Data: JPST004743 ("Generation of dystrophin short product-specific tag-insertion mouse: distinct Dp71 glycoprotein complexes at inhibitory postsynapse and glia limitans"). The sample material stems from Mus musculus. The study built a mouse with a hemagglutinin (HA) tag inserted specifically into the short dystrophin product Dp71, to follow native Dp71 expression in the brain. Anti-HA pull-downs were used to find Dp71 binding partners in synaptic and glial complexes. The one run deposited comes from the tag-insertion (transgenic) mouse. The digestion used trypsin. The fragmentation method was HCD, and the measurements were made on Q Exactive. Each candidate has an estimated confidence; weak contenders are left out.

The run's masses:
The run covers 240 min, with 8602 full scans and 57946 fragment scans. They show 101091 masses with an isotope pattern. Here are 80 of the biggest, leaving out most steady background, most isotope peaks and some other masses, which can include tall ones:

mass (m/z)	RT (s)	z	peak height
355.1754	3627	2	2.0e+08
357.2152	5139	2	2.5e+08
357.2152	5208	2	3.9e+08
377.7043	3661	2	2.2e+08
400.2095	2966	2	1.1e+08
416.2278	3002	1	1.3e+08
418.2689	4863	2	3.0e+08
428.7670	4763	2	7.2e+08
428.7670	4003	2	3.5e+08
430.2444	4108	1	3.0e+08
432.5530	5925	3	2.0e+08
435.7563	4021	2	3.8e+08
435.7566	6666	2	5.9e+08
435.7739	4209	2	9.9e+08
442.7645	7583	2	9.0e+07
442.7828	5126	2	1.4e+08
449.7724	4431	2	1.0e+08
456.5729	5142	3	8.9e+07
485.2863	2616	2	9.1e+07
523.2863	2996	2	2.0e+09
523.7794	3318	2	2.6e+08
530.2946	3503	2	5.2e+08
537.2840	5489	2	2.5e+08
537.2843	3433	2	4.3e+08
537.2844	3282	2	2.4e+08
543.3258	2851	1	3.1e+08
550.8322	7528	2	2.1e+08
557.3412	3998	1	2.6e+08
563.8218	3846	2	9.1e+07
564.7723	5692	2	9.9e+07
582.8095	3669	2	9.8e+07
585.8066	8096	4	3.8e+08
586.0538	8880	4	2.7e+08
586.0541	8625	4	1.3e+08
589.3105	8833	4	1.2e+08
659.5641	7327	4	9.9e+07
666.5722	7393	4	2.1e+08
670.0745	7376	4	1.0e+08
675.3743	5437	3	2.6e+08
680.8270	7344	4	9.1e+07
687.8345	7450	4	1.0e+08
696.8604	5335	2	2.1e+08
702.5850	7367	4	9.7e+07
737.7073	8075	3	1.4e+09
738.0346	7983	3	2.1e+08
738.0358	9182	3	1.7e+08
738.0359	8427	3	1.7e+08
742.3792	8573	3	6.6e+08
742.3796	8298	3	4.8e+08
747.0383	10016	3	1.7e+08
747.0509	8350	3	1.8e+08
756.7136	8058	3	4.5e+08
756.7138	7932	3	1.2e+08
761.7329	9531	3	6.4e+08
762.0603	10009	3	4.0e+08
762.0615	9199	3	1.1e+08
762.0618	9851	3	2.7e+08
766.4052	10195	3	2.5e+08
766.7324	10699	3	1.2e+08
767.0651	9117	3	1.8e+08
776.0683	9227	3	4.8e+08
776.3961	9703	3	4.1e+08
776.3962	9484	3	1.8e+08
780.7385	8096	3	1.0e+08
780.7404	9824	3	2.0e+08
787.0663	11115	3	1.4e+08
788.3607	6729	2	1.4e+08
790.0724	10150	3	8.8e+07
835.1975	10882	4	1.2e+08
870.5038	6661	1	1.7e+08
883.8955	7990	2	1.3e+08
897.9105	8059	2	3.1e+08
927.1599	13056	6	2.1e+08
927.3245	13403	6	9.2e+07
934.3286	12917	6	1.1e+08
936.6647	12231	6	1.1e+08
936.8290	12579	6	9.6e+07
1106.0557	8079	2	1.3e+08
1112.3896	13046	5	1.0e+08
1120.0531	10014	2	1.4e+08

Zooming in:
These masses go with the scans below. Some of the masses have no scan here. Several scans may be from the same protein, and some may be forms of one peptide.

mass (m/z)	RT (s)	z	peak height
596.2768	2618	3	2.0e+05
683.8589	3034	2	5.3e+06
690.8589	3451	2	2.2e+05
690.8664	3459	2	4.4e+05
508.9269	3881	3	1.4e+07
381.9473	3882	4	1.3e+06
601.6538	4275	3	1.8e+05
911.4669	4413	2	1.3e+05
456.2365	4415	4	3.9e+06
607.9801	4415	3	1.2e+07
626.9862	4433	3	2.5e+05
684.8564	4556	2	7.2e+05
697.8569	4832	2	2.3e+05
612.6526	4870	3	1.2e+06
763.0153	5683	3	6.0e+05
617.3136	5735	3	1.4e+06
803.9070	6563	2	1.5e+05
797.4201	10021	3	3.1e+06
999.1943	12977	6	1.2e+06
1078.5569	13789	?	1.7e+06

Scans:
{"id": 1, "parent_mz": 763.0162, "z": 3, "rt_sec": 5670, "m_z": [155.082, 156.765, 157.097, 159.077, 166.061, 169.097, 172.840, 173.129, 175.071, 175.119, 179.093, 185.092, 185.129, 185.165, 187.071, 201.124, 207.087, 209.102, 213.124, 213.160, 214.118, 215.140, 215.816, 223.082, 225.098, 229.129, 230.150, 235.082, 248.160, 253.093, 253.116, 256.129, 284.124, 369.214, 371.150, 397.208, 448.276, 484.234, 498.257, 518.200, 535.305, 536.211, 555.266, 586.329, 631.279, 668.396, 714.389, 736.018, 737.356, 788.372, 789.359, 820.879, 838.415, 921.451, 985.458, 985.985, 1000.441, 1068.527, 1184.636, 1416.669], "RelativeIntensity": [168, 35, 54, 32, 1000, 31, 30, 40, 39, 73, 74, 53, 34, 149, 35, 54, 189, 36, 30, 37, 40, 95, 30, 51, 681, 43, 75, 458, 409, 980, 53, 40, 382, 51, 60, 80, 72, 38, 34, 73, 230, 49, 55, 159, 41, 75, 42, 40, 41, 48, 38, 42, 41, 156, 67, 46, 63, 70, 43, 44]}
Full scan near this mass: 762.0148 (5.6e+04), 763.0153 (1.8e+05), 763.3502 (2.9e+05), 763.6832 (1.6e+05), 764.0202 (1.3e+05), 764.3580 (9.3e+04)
Peptide: (fo)-HSPGEITGPGGHFM(ox)TSDSSLTK
Match probability: 40%
Other contenders: none found
Source protein: Microtubule-associated protein 1A (Map1a, Q9QYR6), if the peptide is right
Fragment annotation: y_2 = 248.160, y_4 = 448.276, y_5 = 535.305, y_8 = 838.415, y_9 = 985.458, b_1 = 166.061, b_2 = 253.093, b_5 = 536.211, y_2-H2O = 230.150, y_9-CH4SO = 921.451, y_10-CH4SO = 1068.527, y_14-CH4SO = 1416.669, b_2-H2O = 235.082, b_5-H2O = 518.200, b_6-H2O = 631.279, b_8-H2O = 789.359, b_11-H2O = 1000.441, a_2 = 225.098, int PG = 155.082, int SP-CO = 157.097, int TG = 159.077, int SL-CO = 173.129, int SS = 175.071, int SP = 185.092, int GE = 187.071, int SL = 201.124, int IT = 215.140, int TGP = 256.129, int PGE = 284.124, int ITGP = 369.214, int PGEI = 397.208, int PGEIT = 498.257

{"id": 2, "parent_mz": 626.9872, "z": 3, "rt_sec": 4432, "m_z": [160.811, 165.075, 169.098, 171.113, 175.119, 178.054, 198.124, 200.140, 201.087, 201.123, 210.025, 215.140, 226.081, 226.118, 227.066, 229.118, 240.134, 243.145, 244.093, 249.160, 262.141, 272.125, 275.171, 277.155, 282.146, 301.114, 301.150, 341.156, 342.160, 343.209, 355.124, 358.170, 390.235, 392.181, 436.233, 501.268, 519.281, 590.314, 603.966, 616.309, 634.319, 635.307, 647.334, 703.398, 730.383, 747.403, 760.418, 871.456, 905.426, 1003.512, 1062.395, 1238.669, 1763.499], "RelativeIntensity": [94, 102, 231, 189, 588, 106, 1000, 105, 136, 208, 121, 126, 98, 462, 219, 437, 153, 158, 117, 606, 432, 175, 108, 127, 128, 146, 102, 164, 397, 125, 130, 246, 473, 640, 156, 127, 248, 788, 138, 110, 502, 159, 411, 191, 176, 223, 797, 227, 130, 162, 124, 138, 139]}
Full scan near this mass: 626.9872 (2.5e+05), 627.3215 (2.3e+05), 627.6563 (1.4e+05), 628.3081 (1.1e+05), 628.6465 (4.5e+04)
Peptide: (cam)-GKDLYLEDQGLAEKDK
Match probability: 50%
Other contenders: GK(cam)DLYLEDQGLAEKDK (20%)
The peaks do not settle the modification site.
Source protein: Microtubule-associated protein 1A (Map1a, Q9QYR6), if the peptide is right
Fragment annotation, taking the likeliest candidate: y_2 = 262.141, y_3 = 390.235, y_4 = 519.281, y_5 = 590.314, y_6 = 703.398, y_7 = 760.418, y_9 = 1003.512, b_2 = 243.145, b_3 = 358.170, b_5 = 634.319, b_6 = 747.403, y_4-H2O = 501.268, y_8-NH3 = 871.456, y_8-NH3 2+ = 436.233, b_2-NH3 = 226.118, b_5-H2O = 616.309, b_6-NH3 = 730.383, int GL = 171.113, int AE = 201.087, int DL-CO = 201.123, int DL = 229.118, int DQ = 244.093, int LY-CO = 249.160, int LY = 277.155, int DQG = 301.114, int DLY = 392.181

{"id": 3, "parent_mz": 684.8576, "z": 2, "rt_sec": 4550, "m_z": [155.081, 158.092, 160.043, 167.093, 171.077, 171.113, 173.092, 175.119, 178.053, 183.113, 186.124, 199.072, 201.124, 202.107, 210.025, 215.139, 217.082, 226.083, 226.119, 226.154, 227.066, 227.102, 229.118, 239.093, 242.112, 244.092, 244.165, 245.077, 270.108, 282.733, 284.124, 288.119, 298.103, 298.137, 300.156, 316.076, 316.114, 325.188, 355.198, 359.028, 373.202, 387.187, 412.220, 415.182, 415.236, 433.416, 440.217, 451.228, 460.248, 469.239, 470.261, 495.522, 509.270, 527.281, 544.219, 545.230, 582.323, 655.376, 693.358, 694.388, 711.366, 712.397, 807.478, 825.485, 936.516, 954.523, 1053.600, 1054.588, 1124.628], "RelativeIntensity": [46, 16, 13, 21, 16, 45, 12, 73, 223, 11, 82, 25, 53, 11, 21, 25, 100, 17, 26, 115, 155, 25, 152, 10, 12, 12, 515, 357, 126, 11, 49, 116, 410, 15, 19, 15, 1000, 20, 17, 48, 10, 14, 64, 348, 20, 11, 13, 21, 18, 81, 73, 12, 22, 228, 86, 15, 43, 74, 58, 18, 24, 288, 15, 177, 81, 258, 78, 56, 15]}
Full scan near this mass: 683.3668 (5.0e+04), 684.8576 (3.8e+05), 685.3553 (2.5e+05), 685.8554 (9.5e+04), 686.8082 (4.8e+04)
Peptide: (fo)-DTAVELGKGPEPK
Match probability: 90%
Other contenders: none found
Source protein: Microtubule-associated protein 1A (Map1a, Q9QYR6)
Fragment annotation: y_2 = 244.165, y_4 = 470.261, y_5 = 527.281, y_6 = 655.376, y_7 = 712.397, y_8 = 825.485, y_9 = 954.523, y_10 = 1053.600, y_11 = 1124.628, b_2 = 245.077, b_3 = 316.114, b_4 = 415.182, b_5 = 544.219, y_2-H2O = 226.154, y_3-H2O = 355.198, y_5-H2O = 509.270, y_7-H2O = 694.388, y_8-H2O = 807.478, y_9-H2O = 936.516, b_2-H2O = 227.066, b_3-H2O = 298.103, a_2 = 217.082, a_3 = 288.119, a_4 = 387.187, int GP = 155.081, int AV = 171.113, int TA = 173.092, int GK = 186.124, int VE-CO = 201.124, int PE = 227.102, int VE = 229.118, int GPE = 284.124, int AVE = 300.156, int KGPE = 412.220

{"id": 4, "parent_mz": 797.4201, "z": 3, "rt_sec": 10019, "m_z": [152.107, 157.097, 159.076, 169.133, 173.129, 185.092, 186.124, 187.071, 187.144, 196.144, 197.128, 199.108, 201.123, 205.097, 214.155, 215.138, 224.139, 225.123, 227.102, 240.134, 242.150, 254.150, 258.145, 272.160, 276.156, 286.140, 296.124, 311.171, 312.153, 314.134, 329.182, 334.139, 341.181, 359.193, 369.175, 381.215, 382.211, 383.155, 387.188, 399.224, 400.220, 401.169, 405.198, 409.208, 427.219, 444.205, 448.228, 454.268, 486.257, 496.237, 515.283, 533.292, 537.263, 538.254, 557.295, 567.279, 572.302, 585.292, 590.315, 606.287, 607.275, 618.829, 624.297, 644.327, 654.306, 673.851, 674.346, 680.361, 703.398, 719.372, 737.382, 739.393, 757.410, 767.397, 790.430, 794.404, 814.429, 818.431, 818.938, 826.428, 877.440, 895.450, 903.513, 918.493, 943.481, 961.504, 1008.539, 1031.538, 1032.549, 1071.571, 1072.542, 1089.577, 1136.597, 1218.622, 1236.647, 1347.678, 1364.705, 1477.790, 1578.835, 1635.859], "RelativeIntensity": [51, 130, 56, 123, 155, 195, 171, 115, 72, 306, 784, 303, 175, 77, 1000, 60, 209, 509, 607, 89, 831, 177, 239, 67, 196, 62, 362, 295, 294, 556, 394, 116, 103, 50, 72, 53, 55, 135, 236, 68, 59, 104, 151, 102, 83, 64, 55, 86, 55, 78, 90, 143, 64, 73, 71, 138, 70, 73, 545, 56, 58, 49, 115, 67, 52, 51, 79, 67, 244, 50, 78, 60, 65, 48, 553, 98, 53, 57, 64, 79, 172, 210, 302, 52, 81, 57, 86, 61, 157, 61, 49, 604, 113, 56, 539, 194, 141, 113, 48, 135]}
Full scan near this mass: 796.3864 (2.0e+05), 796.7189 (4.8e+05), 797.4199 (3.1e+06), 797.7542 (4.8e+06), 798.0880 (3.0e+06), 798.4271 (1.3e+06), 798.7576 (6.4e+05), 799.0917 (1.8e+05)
Peptide: QLSPESLGTLQFGELSLGKEEK
Match probability: 99%
Other contenders: none found
Source protein: Microtubule-associated protein 1A (Map1a, Q9QYR6)
Fragment annotation: y_2 = 276.156, y_3 = 405.198, y_4 = 533.292, y_5 = 590.315, y_6 = 703.398, y_7 = 790.430, y_8 = 903.513, y_9 = 1032.549, y_10 = 1089.577, y_11 = 1236.647, y_11 2+ = 618.829, y_12 = 1364.705, y_13 = 1477.790, y_13 2+ = 739.393, y_14 = 1578.835, y_15 = 1635.859, y_15 2+ = 818.431, y_17 2+ = 918.493, y_19 2+ = 1031.538, b_2 = 242.150, b_3 = 329.182, y_2-H2O = 258.145, y_3-H2O = 387.188, y_4-H2O = 515.283, y_5-H2O = 572.302, y_10-H2O = 1071.571, y_10-NH3 = 1072.542, y_12-NH3 = 1347.678, y_12-H2O 2+ = 673.851, y_12-NH3 2+ = 674.346, b_2-H2O = 224.139, b_2-NH3 = 225.123, b_3-H2O = 311.171, b_3-NH3 = 312.153, b_4-NH3 = 409.208, b_5-H2O = 537.263, b_5-NH3 = 538.254, b_6-H2O = 624.297, b_7-H2O = 737.382, b_8-H2O = 794.404, b_9-H2O = 895.450, b_10-H2O = 1008.539, b_11-H2O = 1136.597, a_2 = 214.155, int SP-CO = 157.097, int GT = 159.076, int LS-CO = 173.129, int SP = 185.092, int GK = 186.124, int GE = 187.071, int TL-CO = 187.144, int TL-H2O = 197.128, int PE-CO = 199.108, int LS = 201.123, int FG = 205.097, int TL = 215.138, int PE = 227.102, int LGT-H2O = 254.150, int LGT = 272.160, int SPE-H2O = 296.124, int SPE = 314.134, int FGE = 334.139, int SLGT = 359.193, int GTLQ = 400.220, int SPES = 401.169, int LSPE = 427.219, int GKEE = 444.205, int PESLGT = 585.292, y_15 2+ isotope = 818.938

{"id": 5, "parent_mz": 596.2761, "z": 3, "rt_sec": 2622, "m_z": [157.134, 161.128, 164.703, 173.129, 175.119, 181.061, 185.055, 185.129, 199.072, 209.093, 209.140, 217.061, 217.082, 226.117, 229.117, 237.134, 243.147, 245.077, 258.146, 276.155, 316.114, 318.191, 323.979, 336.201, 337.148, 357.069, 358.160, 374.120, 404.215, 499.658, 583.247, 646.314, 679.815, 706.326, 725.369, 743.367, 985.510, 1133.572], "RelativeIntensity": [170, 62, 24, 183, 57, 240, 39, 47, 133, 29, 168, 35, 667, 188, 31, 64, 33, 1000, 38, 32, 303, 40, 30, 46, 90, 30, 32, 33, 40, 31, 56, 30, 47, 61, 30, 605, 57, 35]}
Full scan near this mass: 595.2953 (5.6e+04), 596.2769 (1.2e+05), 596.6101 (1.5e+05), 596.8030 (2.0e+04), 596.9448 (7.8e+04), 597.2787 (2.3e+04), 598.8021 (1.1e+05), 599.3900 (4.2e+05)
Peptide: no peptide assigned

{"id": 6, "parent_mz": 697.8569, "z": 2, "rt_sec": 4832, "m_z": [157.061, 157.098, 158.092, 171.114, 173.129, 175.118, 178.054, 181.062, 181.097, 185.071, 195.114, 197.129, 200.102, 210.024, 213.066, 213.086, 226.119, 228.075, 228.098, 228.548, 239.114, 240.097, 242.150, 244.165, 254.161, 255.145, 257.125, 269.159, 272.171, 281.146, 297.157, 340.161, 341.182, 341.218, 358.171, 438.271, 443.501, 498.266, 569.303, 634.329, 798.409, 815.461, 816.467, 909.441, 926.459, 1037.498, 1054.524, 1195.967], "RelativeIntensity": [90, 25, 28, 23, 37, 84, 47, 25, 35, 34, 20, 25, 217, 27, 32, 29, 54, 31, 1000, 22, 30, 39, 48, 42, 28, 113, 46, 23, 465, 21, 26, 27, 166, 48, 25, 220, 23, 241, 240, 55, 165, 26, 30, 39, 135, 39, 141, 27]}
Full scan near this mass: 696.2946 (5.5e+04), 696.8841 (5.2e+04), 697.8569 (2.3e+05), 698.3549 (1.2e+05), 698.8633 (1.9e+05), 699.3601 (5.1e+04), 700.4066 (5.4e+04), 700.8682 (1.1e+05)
Peptide: (fo)-GAALQQTQAPEPR
Match probability: 90%
Other contenders: none found
Source protein: Microtubule-associated protein 1A (Map1a, Q9QYR6)
Fragment annotation: y_1 = 175.118, y_2 = 272.171, y_4 = 498.266, y_5 = 569.303, y_7 = 798.409, y_8 = 926.459, y_9 = 1054.524, b_2 = 157.061, b_3 = 228.098, b_4 = 341.182, y_1-NH3 = 158.092, y_2-H2O = 254.161, y_2-NH3 = 255.145, y_8-NH3 = 909.441, y_9-NH3 = 1037.498, a_3 = 200.102, int LQ = 242.150, int QQ = 257.125, int QAP = 297.157, int QQT-H2O = 340.161, int QQT = 358.171

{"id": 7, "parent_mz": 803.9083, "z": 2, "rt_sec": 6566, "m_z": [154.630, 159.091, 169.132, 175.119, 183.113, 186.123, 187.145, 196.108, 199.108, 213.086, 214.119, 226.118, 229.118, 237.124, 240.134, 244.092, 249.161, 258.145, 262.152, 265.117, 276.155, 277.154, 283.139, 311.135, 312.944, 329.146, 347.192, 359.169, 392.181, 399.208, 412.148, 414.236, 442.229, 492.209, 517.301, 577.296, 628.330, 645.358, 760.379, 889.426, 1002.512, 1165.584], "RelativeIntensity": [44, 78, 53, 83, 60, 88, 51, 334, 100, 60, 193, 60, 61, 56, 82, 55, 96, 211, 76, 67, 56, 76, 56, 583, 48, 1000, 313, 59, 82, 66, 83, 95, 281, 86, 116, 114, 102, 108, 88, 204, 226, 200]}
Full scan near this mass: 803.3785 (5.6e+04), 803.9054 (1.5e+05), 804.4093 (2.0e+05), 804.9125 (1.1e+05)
Peptide: (fo)-GKDLYLEDQGLAEK
Match probability: 75%
Other contenders: GK(fo)DLYLEDQGLAEK (15%)
The peaks do not settle the modification site.
Source protein: Microtubule-associated protein 1A (Map1a, Q9QYR6)
Fragment annotation, taking the likeliest candidate: y_2 = 276.155, y_3 = 347.192, y_5 = 517.301, y_6 = 645.358, y_7 = 760.379, y_8 = 889.426, y_9 = 1002.512, y_10 = 1165.584, b_2 = 214.119, b_3 = 329.146, b_4 = 442.229, y_2-H2O = 258.145, y_6-NH3 = 628.330, b_2-H2O = 196.108, b_3-H2O = 311.135, a_2 = 186.123, a_4 = 414.236, int DL = 229.118, int DQ = 244.092, int LY-CO = 249.161, int LY = 277.154, int DLY = 392.181

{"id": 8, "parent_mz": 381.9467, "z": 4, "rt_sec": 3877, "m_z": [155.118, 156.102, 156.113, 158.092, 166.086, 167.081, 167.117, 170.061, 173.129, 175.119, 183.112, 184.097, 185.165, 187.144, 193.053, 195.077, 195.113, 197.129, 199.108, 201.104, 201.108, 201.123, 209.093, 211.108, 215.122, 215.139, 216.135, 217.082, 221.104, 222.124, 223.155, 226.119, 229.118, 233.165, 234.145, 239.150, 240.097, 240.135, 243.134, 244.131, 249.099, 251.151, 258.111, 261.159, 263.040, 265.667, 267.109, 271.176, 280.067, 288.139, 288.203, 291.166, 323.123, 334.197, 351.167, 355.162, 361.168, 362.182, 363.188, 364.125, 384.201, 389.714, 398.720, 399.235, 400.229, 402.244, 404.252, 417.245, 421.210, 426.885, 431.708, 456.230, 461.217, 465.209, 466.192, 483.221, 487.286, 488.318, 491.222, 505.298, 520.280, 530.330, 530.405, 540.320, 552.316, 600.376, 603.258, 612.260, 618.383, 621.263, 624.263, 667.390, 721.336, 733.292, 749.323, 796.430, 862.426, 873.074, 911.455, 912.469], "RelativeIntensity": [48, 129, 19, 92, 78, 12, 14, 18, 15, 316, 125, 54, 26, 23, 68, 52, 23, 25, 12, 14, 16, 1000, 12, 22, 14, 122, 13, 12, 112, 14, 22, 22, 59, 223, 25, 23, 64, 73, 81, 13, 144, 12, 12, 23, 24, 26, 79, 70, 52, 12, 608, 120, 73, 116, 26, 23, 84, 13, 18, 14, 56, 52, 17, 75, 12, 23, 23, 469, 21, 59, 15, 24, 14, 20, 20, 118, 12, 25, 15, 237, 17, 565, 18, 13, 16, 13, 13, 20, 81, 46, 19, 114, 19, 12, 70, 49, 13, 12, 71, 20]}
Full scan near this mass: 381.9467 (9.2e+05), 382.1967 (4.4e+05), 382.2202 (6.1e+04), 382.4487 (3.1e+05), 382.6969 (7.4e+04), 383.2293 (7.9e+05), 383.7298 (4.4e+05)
Peptide: DLEQKDEHLELR
Match probability: 99%
Other contenders: none found
Source protein: Microtubule-associated protein 1A (Map1a, Q9QYR6)
Fragment annotation: y_1 = 175.119, y_2 = 288.203, y_3 = 417.245, y_4 = 530.330, y_4 2+ = 265.667, y_5 = 667.390, y_5 2+ = 334.197, y_6 = 796.430, y_6 2+ = 398.720, y_7 = 911.455, y_7 2+ = 456.230, y_8 2+ = 520.280, b_2 = 229.118, y_1-NH3 = 158.092, y_2-NH3 = 271.176, y_3-H2O = 399.235, y_6-H2O 2+ = 389.714, b_2-H2O = 211.108, a_2 = 201.123, int LE-CO = 215.139, int HL-CO = 223.155, int EQ-H2O = 240.097, int LE = 243.134, int EH-H2O = 249.099, int HL = 251.151, int EQ = 258.111, int EH = 267.109

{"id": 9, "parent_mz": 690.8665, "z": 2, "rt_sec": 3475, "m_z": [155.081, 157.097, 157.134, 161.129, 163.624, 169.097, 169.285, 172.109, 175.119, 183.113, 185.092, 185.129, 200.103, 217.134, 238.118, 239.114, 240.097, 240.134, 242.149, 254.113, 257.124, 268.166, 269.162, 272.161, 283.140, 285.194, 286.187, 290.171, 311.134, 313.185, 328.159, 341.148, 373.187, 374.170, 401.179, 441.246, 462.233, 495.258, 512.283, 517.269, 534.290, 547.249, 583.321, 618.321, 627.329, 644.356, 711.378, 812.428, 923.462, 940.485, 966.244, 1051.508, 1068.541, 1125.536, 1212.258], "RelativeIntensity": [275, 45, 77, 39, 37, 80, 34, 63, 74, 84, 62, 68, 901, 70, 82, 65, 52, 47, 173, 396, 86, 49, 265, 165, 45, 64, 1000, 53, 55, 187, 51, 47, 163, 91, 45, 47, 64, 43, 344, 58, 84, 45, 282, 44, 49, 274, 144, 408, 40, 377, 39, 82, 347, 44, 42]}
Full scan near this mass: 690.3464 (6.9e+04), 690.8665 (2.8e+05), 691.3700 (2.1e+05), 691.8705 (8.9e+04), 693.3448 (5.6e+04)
Peptide: GAALQQTQAPEPR(me)
Match probability: 75%
Other contenders: none found
Source protein: Microtubule-associated protein 1A (Map1a, Q9QYR6), if the peptide is right
Fragment annotation: y_2 = 286.187, y_4 = 512.283, y_5 = 583.321, y_6 = 711.378, y_7 = 812.428, y_8 = 940.485, y_9 = 1068.541, b_3 = 200.103, b_4 = 313.185, b_5 = 441.246, y_2-NH3 = 269.162, y_4-NH3 = 495.258, y_8-NH3 = 923.462, y_8-NH3 2+ = 462.233, y_9-NH3 = 1051.508, y_11-NH3 2+ = 618.321, a_3 = 172.109, a_4 = 285.194, int AL-CO = 157.134, int AP = 169.097, int AL = 185.129, int LQ = 242.149, int QQ = 257.124

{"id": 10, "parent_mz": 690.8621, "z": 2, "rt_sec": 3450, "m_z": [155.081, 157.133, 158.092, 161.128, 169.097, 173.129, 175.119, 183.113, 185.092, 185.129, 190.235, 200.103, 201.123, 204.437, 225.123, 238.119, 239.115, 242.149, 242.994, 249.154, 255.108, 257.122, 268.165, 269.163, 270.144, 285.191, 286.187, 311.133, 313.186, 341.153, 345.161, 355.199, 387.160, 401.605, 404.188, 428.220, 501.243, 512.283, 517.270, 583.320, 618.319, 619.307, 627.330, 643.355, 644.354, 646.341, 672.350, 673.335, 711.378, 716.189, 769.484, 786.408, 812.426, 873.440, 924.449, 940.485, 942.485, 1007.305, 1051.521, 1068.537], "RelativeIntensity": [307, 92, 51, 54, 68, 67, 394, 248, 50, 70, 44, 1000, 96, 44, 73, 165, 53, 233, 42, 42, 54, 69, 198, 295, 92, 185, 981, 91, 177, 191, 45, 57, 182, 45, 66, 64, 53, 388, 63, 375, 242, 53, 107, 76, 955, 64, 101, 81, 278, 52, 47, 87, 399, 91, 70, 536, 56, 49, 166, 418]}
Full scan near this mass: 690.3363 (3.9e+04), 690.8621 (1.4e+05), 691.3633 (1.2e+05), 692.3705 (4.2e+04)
Peptide: GAALQQTQAPEPR(me)
Match probability: 65%
Other contenders: GAALQQTQAPE(me)PR (5%)
The peaks do not settle the modification site.
Source protein: Microtubule-associated protein 1A (Map1a, Q9QYR6), if the peptide is right
Fragment annotation, taking the likeliest candidate: y_2 = 286.187, y_4 = 512.283, y_5 = 583.320, y_6 = 711.378, y_7 = 812.426, y_8 = 940.485, y_9 = 1068.537, b_3 = 200.103, b_4 = 313.186, y_2-NH3 = 269.163, y_9-NH3 = 1051.521, y_11-NH3 2+ = 618.319, a_4 = 285.191, int AL-CO = 157.133, int AP = 169.097, int AL = 185.129, int LQ = 242.149, int QQ = 257.122

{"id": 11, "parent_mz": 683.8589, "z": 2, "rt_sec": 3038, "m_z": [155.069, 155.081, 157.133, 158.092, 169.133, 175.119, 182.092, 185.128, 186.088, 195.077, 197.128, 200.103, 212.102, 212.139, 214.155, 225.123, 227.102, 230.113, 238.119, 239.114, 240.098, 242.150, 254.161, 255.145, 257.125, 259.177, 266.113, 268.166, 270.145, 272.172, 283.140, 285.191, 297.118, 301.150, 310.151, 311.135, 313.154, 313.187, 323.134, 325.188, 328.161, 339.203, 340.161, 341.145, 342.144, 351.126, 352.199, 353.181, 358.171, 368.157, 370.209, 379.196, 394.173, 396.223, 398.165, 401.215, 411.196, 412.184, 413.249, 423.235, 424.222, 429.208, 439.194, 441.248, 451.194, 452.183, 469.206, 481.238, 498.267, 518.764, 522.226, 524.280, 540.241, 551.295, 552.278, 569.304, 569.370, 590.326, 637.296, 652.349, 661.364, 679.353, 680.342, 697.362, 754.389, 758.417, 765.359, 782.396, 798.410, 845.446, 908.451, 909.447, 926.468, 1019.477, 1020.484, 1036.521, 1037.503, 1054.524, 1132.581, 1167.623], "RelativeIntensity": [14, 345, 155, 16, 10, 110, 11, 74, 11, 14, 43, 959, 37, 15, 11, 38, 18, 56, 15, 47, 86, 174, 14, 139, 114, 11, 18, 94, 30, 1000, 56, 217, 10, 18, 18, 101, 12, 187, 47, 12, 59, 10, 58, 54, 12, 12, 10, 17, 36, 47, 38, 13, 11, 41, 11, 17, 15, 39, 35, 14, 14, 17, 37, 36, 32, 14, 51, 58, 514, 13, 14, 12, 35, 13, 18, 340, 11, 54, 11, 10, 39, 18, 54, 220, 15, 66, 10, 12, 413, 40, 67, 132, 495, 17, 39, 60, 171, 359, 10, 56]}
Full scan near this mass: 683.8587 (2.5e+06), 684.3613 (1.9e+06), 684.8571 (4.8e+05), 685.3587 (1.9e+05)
Against scan 6, this peptide measures about 28.00 Da lighter. The peaks in common include scan 6's y_1, y_2, y_4, y_8 and y_9. Shifted by that mass: that scan's b_3 to 200.103, b_4 to 313.187.
Peptide: GAALQQTQAPEPR
Match probability: 99%
Other contenders: none found
Source protein: Microtubule-associated protein 1A (Map1a, Q9QYR6)
Fragment annotation: y_1 = 175.119, y_2 = 272.172, y_3 = 401.215, y_4 = 498.267, y_6 = 697.362, y_8 = 926.468, y_9 = 1054.524, b_3 = 200.103, b_4 = 313.187, b_5 = 441.248, b_6 = 569.304, b_8 = 798.410, y_1-NH3 = 158.092, y_2-H2O = 254.161, y_2-NH3 = 255.145, y_4-NH3 = 481.238, y_6-H2O = 679.353, y_6-NH3 = 680.342, y_8-H2O = 908.451, y_8-NH3 = 909.447, y_9-H2O = 1036.521, y_9-NH3 = 1037.503, y_9-H2O 2+ = 518.764, b_3-H2O = 182.092, b_5-H2O = 423.235, b_5-NH3 = 424.222, b_6-H2O = 551.295, b_6-NH3 = 552.278, a_4 = 285.191, a_5 = 413.249, int AL-CO = 157.133, int AL = 185.128, int QT-H2O = 212.102, int LQ-CO = 214.155, int PE = 227.102, int QT = 230.113, int LQ = 242.150, int QQ = 257.125, int TQA-H2O = 283.140, int TQA = 301.150, int QQT-H2O = 340.161, int QQT = 358.171, int LQQ = 370.209, int QTQA = 429.208

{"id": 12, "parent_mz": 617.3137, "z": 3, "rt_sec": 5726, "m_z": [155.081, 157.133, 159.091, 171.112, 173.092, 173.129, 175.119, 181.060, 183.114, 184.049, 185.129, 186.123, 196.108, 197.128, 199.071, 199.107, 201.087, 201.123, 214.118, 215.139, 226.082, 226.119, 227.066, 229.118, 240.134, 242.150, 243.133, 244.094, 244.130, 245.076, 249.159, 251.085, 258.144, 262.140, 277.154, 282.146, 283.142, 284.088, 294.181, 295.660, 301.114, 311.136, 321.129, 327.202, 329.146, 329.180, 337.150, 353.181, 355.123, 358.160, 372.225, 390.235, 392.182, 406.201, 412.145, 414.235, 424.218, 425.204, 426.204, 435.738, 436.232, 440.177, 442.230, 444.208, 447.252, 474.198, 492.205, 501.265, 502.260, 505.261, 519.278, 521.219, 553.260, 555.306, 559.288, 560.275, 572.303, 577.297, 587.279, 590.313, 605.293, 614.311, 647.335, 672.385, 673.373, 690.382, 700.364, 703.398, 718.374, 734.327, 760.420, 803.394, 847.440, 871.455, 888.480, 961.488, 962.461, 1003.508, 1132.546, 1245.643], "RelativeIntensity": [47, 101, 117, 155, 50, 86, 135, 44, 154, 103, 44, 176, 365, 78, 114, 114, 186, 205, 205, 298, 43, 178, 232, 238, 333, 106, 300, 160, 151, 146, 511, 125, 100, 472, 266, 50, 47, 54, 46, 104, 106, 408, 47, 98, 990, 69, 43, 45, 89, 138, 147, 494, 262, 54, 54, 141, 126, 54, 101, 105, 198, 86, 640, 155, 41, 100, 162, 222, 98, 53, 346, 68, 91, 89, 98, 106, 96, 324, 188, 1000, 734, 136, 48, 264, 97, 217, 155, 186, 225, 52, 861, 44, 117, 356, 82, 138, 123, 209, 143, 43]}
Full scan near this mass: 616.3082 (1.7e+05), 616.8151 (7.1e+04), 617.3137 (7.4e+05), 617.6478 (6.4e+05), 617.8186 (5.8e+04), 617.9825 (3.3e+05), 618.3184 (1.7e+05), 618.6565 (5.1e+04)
Peptide: (fo)-GKDLYLEDQGLAEKDK
Match probability: 90%
Other contenders: none found
Source protein: Microtubule-associated protein 1A (Map1a, Q9QYR6)
Fragment annotation: y_2 = 262.140, y_3 = 390.235, y_4 = 519.278, y_5 = 590.313, y_5 2+ = 295.660, y_6 = 703.398, y_7 = 760.420, y_8 = 888.480, y_9 = 1003.508, y_9 2+ = 502.260, y_10 = 1132.546, y_11 = 1245.643, b_2 = 214.118, b_3 = 329.146, b_4 = 442.230, b_5 = 605.293, b_6 = 718.374, b_7 2+ = 424.218, y_2-H2O = 244.130, y_3-H2O = 372.225, y_4-H2O = 501.265, y_5-H2O = 572.303, y_8-NH3 = 871.455, y_8-H2O 2+ = 435.738, y_8-NH3 2+ = 436.232, y_11-H2O 2+ = 614.311, b_2-H2O = 196.108, b_3-H2O = 311.136, b_4-NH3 = 425.204, b_5-H2O = 587.279, b_6-H2O = 700.364, a_2 = 186.123, a_4 = 414.235, a_5 = 577.297, a_6 = 690.382, int LA-CO = 157.133, int GL = 171.112, int AE-CO = 173.092, int LA = 185.129, int AE = 201.087, int DL-CO = 201.123, int LE-CO = 215.139, int ED-H2O = 227.066, int DL = 229.118, int EK-H2O = 240.134, int GLA = 242.150, int LE = 243.133, int DQ = 244.094, int ED = 245.076, int LY-CO = 249.159, int EK = 258.144, int LY = 277.154, int DQG = 301.114, int AEK = 329.180, int LED = 358.160, int DLY = 392.182, int AEKD = 444.208

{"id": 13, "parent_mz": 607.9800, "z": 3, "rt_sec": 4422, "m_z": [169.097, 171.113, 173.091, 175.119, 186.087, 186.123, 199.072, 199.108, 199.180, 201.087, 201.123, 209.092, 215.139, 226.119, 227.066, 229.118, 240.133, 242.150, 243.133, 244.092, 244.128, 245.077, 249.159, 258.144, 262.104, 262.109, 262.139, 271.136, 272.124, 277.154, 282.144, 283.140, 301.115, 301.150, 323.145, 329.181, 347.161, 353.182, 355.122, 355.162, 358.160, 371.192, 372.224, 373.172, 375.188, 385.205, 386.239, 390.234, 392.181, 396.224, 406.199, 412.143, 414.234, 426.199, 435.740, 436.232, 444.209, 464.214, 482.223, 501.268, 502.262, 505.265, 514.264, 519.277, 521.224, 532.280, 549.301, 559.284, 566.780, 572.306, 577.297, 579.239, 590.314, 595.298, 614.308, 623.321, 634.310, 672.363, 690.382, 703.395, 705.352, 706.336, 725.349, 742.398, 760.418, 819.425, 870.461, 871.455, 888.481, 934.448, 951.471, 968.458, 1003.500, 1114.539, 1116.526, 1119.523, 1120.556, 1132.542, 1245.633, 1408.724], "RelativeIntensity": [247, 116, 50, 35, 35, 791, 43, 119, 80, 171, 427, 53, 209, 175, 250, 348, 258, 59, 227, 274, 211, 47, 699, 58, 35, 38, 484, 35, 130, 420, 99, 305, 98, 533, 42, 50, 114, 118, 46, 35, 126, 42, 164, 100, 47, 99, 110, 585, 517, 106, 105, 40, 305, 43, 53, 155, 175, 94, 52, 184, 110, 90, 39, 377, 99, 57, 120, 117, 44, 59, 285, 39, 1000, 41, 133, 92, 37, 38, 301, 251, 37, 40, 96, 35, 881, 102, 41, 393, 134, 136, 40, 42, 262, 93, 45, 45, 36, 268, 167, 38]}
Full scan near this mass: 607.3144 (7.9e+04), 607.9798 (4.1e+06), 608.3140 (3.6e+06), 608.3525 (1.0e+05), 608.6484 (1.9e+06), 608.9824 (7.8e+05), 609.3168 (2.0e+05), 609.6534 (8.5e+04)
Relative to scan 12, the neutral mass is about 28.00 Da lighter. Shared peaks include scan 12's y_5, y_6, y_7, y_8, y_9, y_9 2+, y_10 and y_11. Moved by the same mass: scan 12's b_2 to 186.123, b_3 to 301.150, b_4 to 414.234, b_5 to 577.297, b_6 to 690.382.
Peptide: GKDLYLEDQGLAEKDK
Match probability: 99%
Other contenders: none found
Source protein: Microtubule-associated protein 1A (Map1a, Q9QYR6)
Fragment annotation: y_2 = 262.139, y_3 = 390.234, y_4 = 519.277, y_5 = 590.314, y_6 = 703.395, y_7 = 760.418, y_8 = 888.481, y_9 = 1003.500, y_9 2+ = 502.262, y_10 = 1132.542, y_10 2+ = 566.780, y_11 = 1245.633, y_11 2+ = 623.321, b_2 = 186.123, b_3 = 301.150, b_4 = 414.234, b_5 = 577.297, b_6 = 690.382, b_7 = 819.425, b_8 = 934.448, b_10 = 1119.523, y_2-H2O = 244.128, y_3-H2O = 372.224, y_4-H2O = 501.268, y_5-H2O = 572.306, y_8-H2O = 870.461, y_8-NH3 = 871.455, y_8-H2O 2+ = 435.740, y_8-NH3 2+ = 436.232, y_10-H2O = 1114.539, y_11-H2O 2+ = 614.308, b_2-NH3 = 169.097, b_3-H2O = 283.140, b_4-H2O = 396.224, b_4-NH3 2+ = 199.108, b_5-H2O = 559.284, b_6-H2O = 672.363, a_4 = 386.239, a_5 = 549.301, int GL = 171.113, int AE-CO = 173.091, int QG = 186.087, int AE = 201.087, int DL-CO = 201.123, int LE-CO = 215.139, int ED-H2O = 227.066, int DL = 229.118, int EK-H2O = 240.133, int GLA = 242.150, int LE = 243.133, int DQ = 244.092, int ED = 245.077, int LY-CO = 249.159, int EK = 258.144, int LY = 277.154, int DQG = 301.115, int AEK = 329.181, int EKD-H2O = 355.162, int LED = 358.160, int GLAE = 371.192, int EKD = 373.172, int DLY = 392.181, int YLE = 406.199, int AEKD = 444.209, int DLYL = 505.265, int YLED = 521.224

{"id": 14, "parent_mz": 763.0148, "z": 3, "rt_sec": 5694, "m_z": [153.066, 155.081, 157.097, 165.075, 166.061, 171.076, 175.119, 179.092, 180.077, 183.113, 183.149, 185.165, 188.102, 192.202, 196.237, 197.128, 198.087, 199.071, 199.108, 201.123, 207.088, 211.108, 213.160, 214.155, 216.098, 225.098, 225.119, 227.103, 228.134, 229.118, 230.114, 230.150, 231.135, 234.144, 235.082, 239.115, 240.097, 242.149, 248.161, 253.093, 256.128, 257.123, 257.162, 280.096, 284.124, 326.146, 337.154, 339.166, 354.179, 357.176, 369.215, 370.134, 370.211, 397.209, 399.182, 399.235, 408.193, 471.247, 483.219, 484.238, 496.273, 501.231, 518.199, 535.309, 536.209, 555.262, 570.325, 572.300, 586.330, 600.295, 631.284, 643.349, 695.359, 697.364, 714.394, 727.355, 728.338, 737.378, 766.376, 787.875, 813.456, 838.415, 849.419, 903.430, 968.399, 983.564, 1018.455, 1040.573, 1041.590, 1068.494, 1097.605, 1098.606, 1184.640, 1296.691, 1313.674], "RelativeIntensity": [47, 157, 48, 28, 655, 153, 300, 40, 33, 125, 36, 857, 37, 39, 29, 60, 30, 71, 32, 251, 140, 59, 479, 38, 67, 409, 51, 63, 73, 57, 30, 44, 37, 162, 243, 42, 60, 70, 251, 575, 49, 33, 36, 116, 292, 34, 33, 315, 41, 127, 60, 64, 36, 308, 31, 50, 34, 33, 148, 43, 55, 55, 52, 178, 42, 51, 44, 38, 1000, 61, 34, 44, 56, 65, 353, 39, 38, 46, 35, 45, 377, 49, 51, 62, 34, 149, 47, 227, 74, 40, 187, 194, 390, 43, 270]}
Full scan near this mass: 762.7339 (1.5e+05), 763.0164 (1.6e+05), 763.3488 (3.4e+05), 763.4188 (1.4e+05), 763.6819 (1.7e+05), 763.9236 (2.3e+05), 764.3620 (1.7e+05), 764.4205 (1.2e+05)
Peptide: (fo)-HSPGEITGPGGHFM(ox)TSDSSLTK
Match probability: 35%
Other contenders: none found
Source protein: Microtubule-associated protein 1A (Map1a, Q9QYR6), if the peptide is right
Fragment annotation: y_2 = 248.161, y_5 = 535.309, y_8 = 838.415, b_1 = 166.061, b_2 = 253.093, b_5 = 536.209, b_11 = 1018.455, y_2-H2O = 230.150, y_2-NH3 = 231.135, b_2-H2O = 235.082, b_5-H2O = 518.199, b_6-H2O = 631.284, a_2 = 225.098, int TGP = 256.128, int PGE = 284.124, int ITGP = 369.215, int PGEI = 397.209

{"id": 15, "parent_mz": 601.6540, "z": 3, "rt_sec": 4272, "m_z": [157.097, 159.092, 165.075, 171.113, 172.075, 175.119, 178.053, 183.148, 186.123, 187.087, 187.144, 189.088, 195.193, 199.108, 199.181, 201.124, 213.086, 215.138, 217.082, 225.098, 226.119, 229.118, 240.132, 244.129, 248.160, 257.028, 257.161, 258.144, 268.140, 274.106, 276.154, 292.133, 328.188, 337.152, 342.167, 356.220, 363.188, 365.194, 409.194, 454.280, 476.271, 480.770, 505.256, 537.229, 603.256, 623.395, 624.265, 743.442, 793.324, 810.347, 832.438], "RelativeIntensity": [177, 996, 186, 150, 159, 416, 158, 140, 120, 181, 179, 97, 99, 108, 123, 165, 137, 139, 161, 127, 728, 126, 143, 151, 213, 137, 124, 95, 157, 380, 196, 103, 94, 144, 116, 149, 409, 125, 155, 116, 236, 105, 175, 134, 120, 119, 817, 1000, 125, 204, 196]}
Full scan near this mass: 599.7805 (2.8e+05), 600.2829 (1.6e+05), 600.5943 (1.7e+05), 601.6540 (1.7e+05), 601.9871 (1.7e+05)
Peptide: (fo)-KSETLQQKDQILSEK
Match probability: 85%
Other contenders: none found
Source protein: Microtubule-associated protein 1A (Map1a, Q9QYR6)
Fragment annotation: y_2 = 276.154, y_3 = 363.188, y_4 = 476.271, y_7 = 832.438, y_8 2+ = 480.770, b_1 = 157.097, b_2 = 244.129, b_3 2+ = 187.087, y_2-H2O = 258.144, b_2-H2O = 226.119

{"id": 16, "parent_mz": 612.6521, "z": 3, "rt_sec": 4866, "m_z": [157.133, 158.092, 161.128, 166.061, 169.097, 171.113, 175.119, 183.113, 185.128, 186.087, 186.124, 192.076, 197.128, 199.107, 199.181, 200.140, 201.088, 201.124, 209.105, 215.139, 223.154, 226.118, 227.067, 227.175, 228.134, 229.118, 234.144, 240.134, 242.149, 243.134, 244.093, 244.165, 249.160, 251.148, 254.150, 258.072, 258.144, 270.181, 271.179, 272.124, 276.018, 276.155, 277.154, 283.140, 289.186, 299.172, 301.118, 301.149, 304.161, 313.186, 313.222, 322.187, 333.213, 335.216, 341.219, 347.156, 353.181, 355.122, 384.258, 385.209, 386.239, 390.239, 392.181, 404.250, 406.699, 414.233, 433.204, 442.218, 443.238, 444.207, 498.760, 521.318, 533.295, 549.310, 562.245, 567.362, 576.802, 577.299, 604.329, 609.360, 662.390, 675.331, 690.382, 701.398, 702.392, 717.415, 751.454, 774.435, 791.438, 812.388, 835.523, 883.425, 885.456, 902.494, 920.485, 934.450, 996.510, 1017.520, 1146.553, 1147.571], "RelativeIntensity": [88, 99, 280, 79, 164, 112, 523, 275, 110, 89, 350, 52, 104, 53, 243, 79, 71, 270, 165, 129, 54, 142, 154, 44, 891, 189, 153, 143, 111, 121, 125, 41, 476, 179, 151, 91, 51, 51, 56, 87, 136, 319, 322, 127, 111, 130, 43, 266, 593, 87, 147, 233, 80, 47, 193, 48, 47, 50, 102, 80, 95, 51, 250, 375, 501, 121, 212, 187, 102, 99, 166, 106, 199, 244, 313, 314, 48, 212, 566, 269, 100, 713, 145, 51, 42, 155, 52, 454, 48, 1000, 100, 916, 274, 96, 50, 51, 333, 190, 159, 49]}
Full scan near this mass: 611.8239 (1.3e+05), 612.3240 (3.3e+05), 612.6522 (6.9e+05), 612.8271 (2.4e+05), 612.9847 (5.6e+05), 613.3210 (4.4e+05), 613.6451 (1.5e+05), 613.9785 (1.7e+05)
Peptide: no confident match

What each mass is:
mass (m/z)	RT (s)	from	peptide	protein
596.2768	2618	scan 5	unknown	-
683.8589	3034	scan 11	GAALQQTQAPEPR	Map1a
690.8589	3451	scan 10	GAALQQTQAPEPR(me) (uncertain)	Map1a, if the peptide is right
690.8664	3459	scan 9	GAALQQTQAPEPR(me) (uncertain)	Map1a, if the peptide is right
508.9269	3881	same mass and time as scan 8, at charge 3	DLEQKDEHLELR	Map1a
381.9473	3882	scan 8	DLEQKDEHLELR	Map1a
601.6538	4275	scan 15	(fo)-KSETLQQKDQILSEK	Map1a
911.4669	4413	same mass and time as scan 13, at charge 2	GKDLYLEDQGLAEKDK	Map1a
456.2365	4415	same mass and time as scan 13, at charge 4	GKDLYLEDQGLAEKDK	Map1a
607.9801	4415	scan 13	GKDLYLEDQGLAEKDK	Map1a
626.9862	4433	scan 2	(cam)-GKDLYLEDQGLAEKDK (only a guess)	Map1a, if the peptide is right
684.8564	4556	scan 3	(fo)-DTAVELGKGPEPK	Map1a
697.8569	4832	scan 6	(fo)-GAALQQTQAPEPR	Map1a
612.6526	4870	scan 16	unknown	-
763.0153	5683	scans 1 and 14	(fo)-HSPGEITGPGGHFM(ox)TSDSSLTK (only a guess)	Map1a, if the peptide is right
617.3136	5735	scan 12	(fo)-GKDLYLEDQGLAEKDK	Map1a
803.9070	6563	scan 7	(fo)-GKDLYLEDQGLAEK (site uncertain)	Map1a
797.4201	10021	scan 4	QLSPESLGTLQFGELSLGKEEK	Map1a
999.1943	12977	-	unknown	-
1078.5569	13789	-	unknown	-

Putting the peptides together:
- Scans 3, 4, 6, 7, 8, 11, 12, 13 and 15: 7 peptides of Microtubule-associated protein 1A (Map1a, Q9QYR6). These scans cover residues 1203-1224, 1348-1362, 1404-1432, 1438-1450 and 1458-1469 of its 2776 residues. Scans 1, 2, 9, 10 and 14 may belong here too.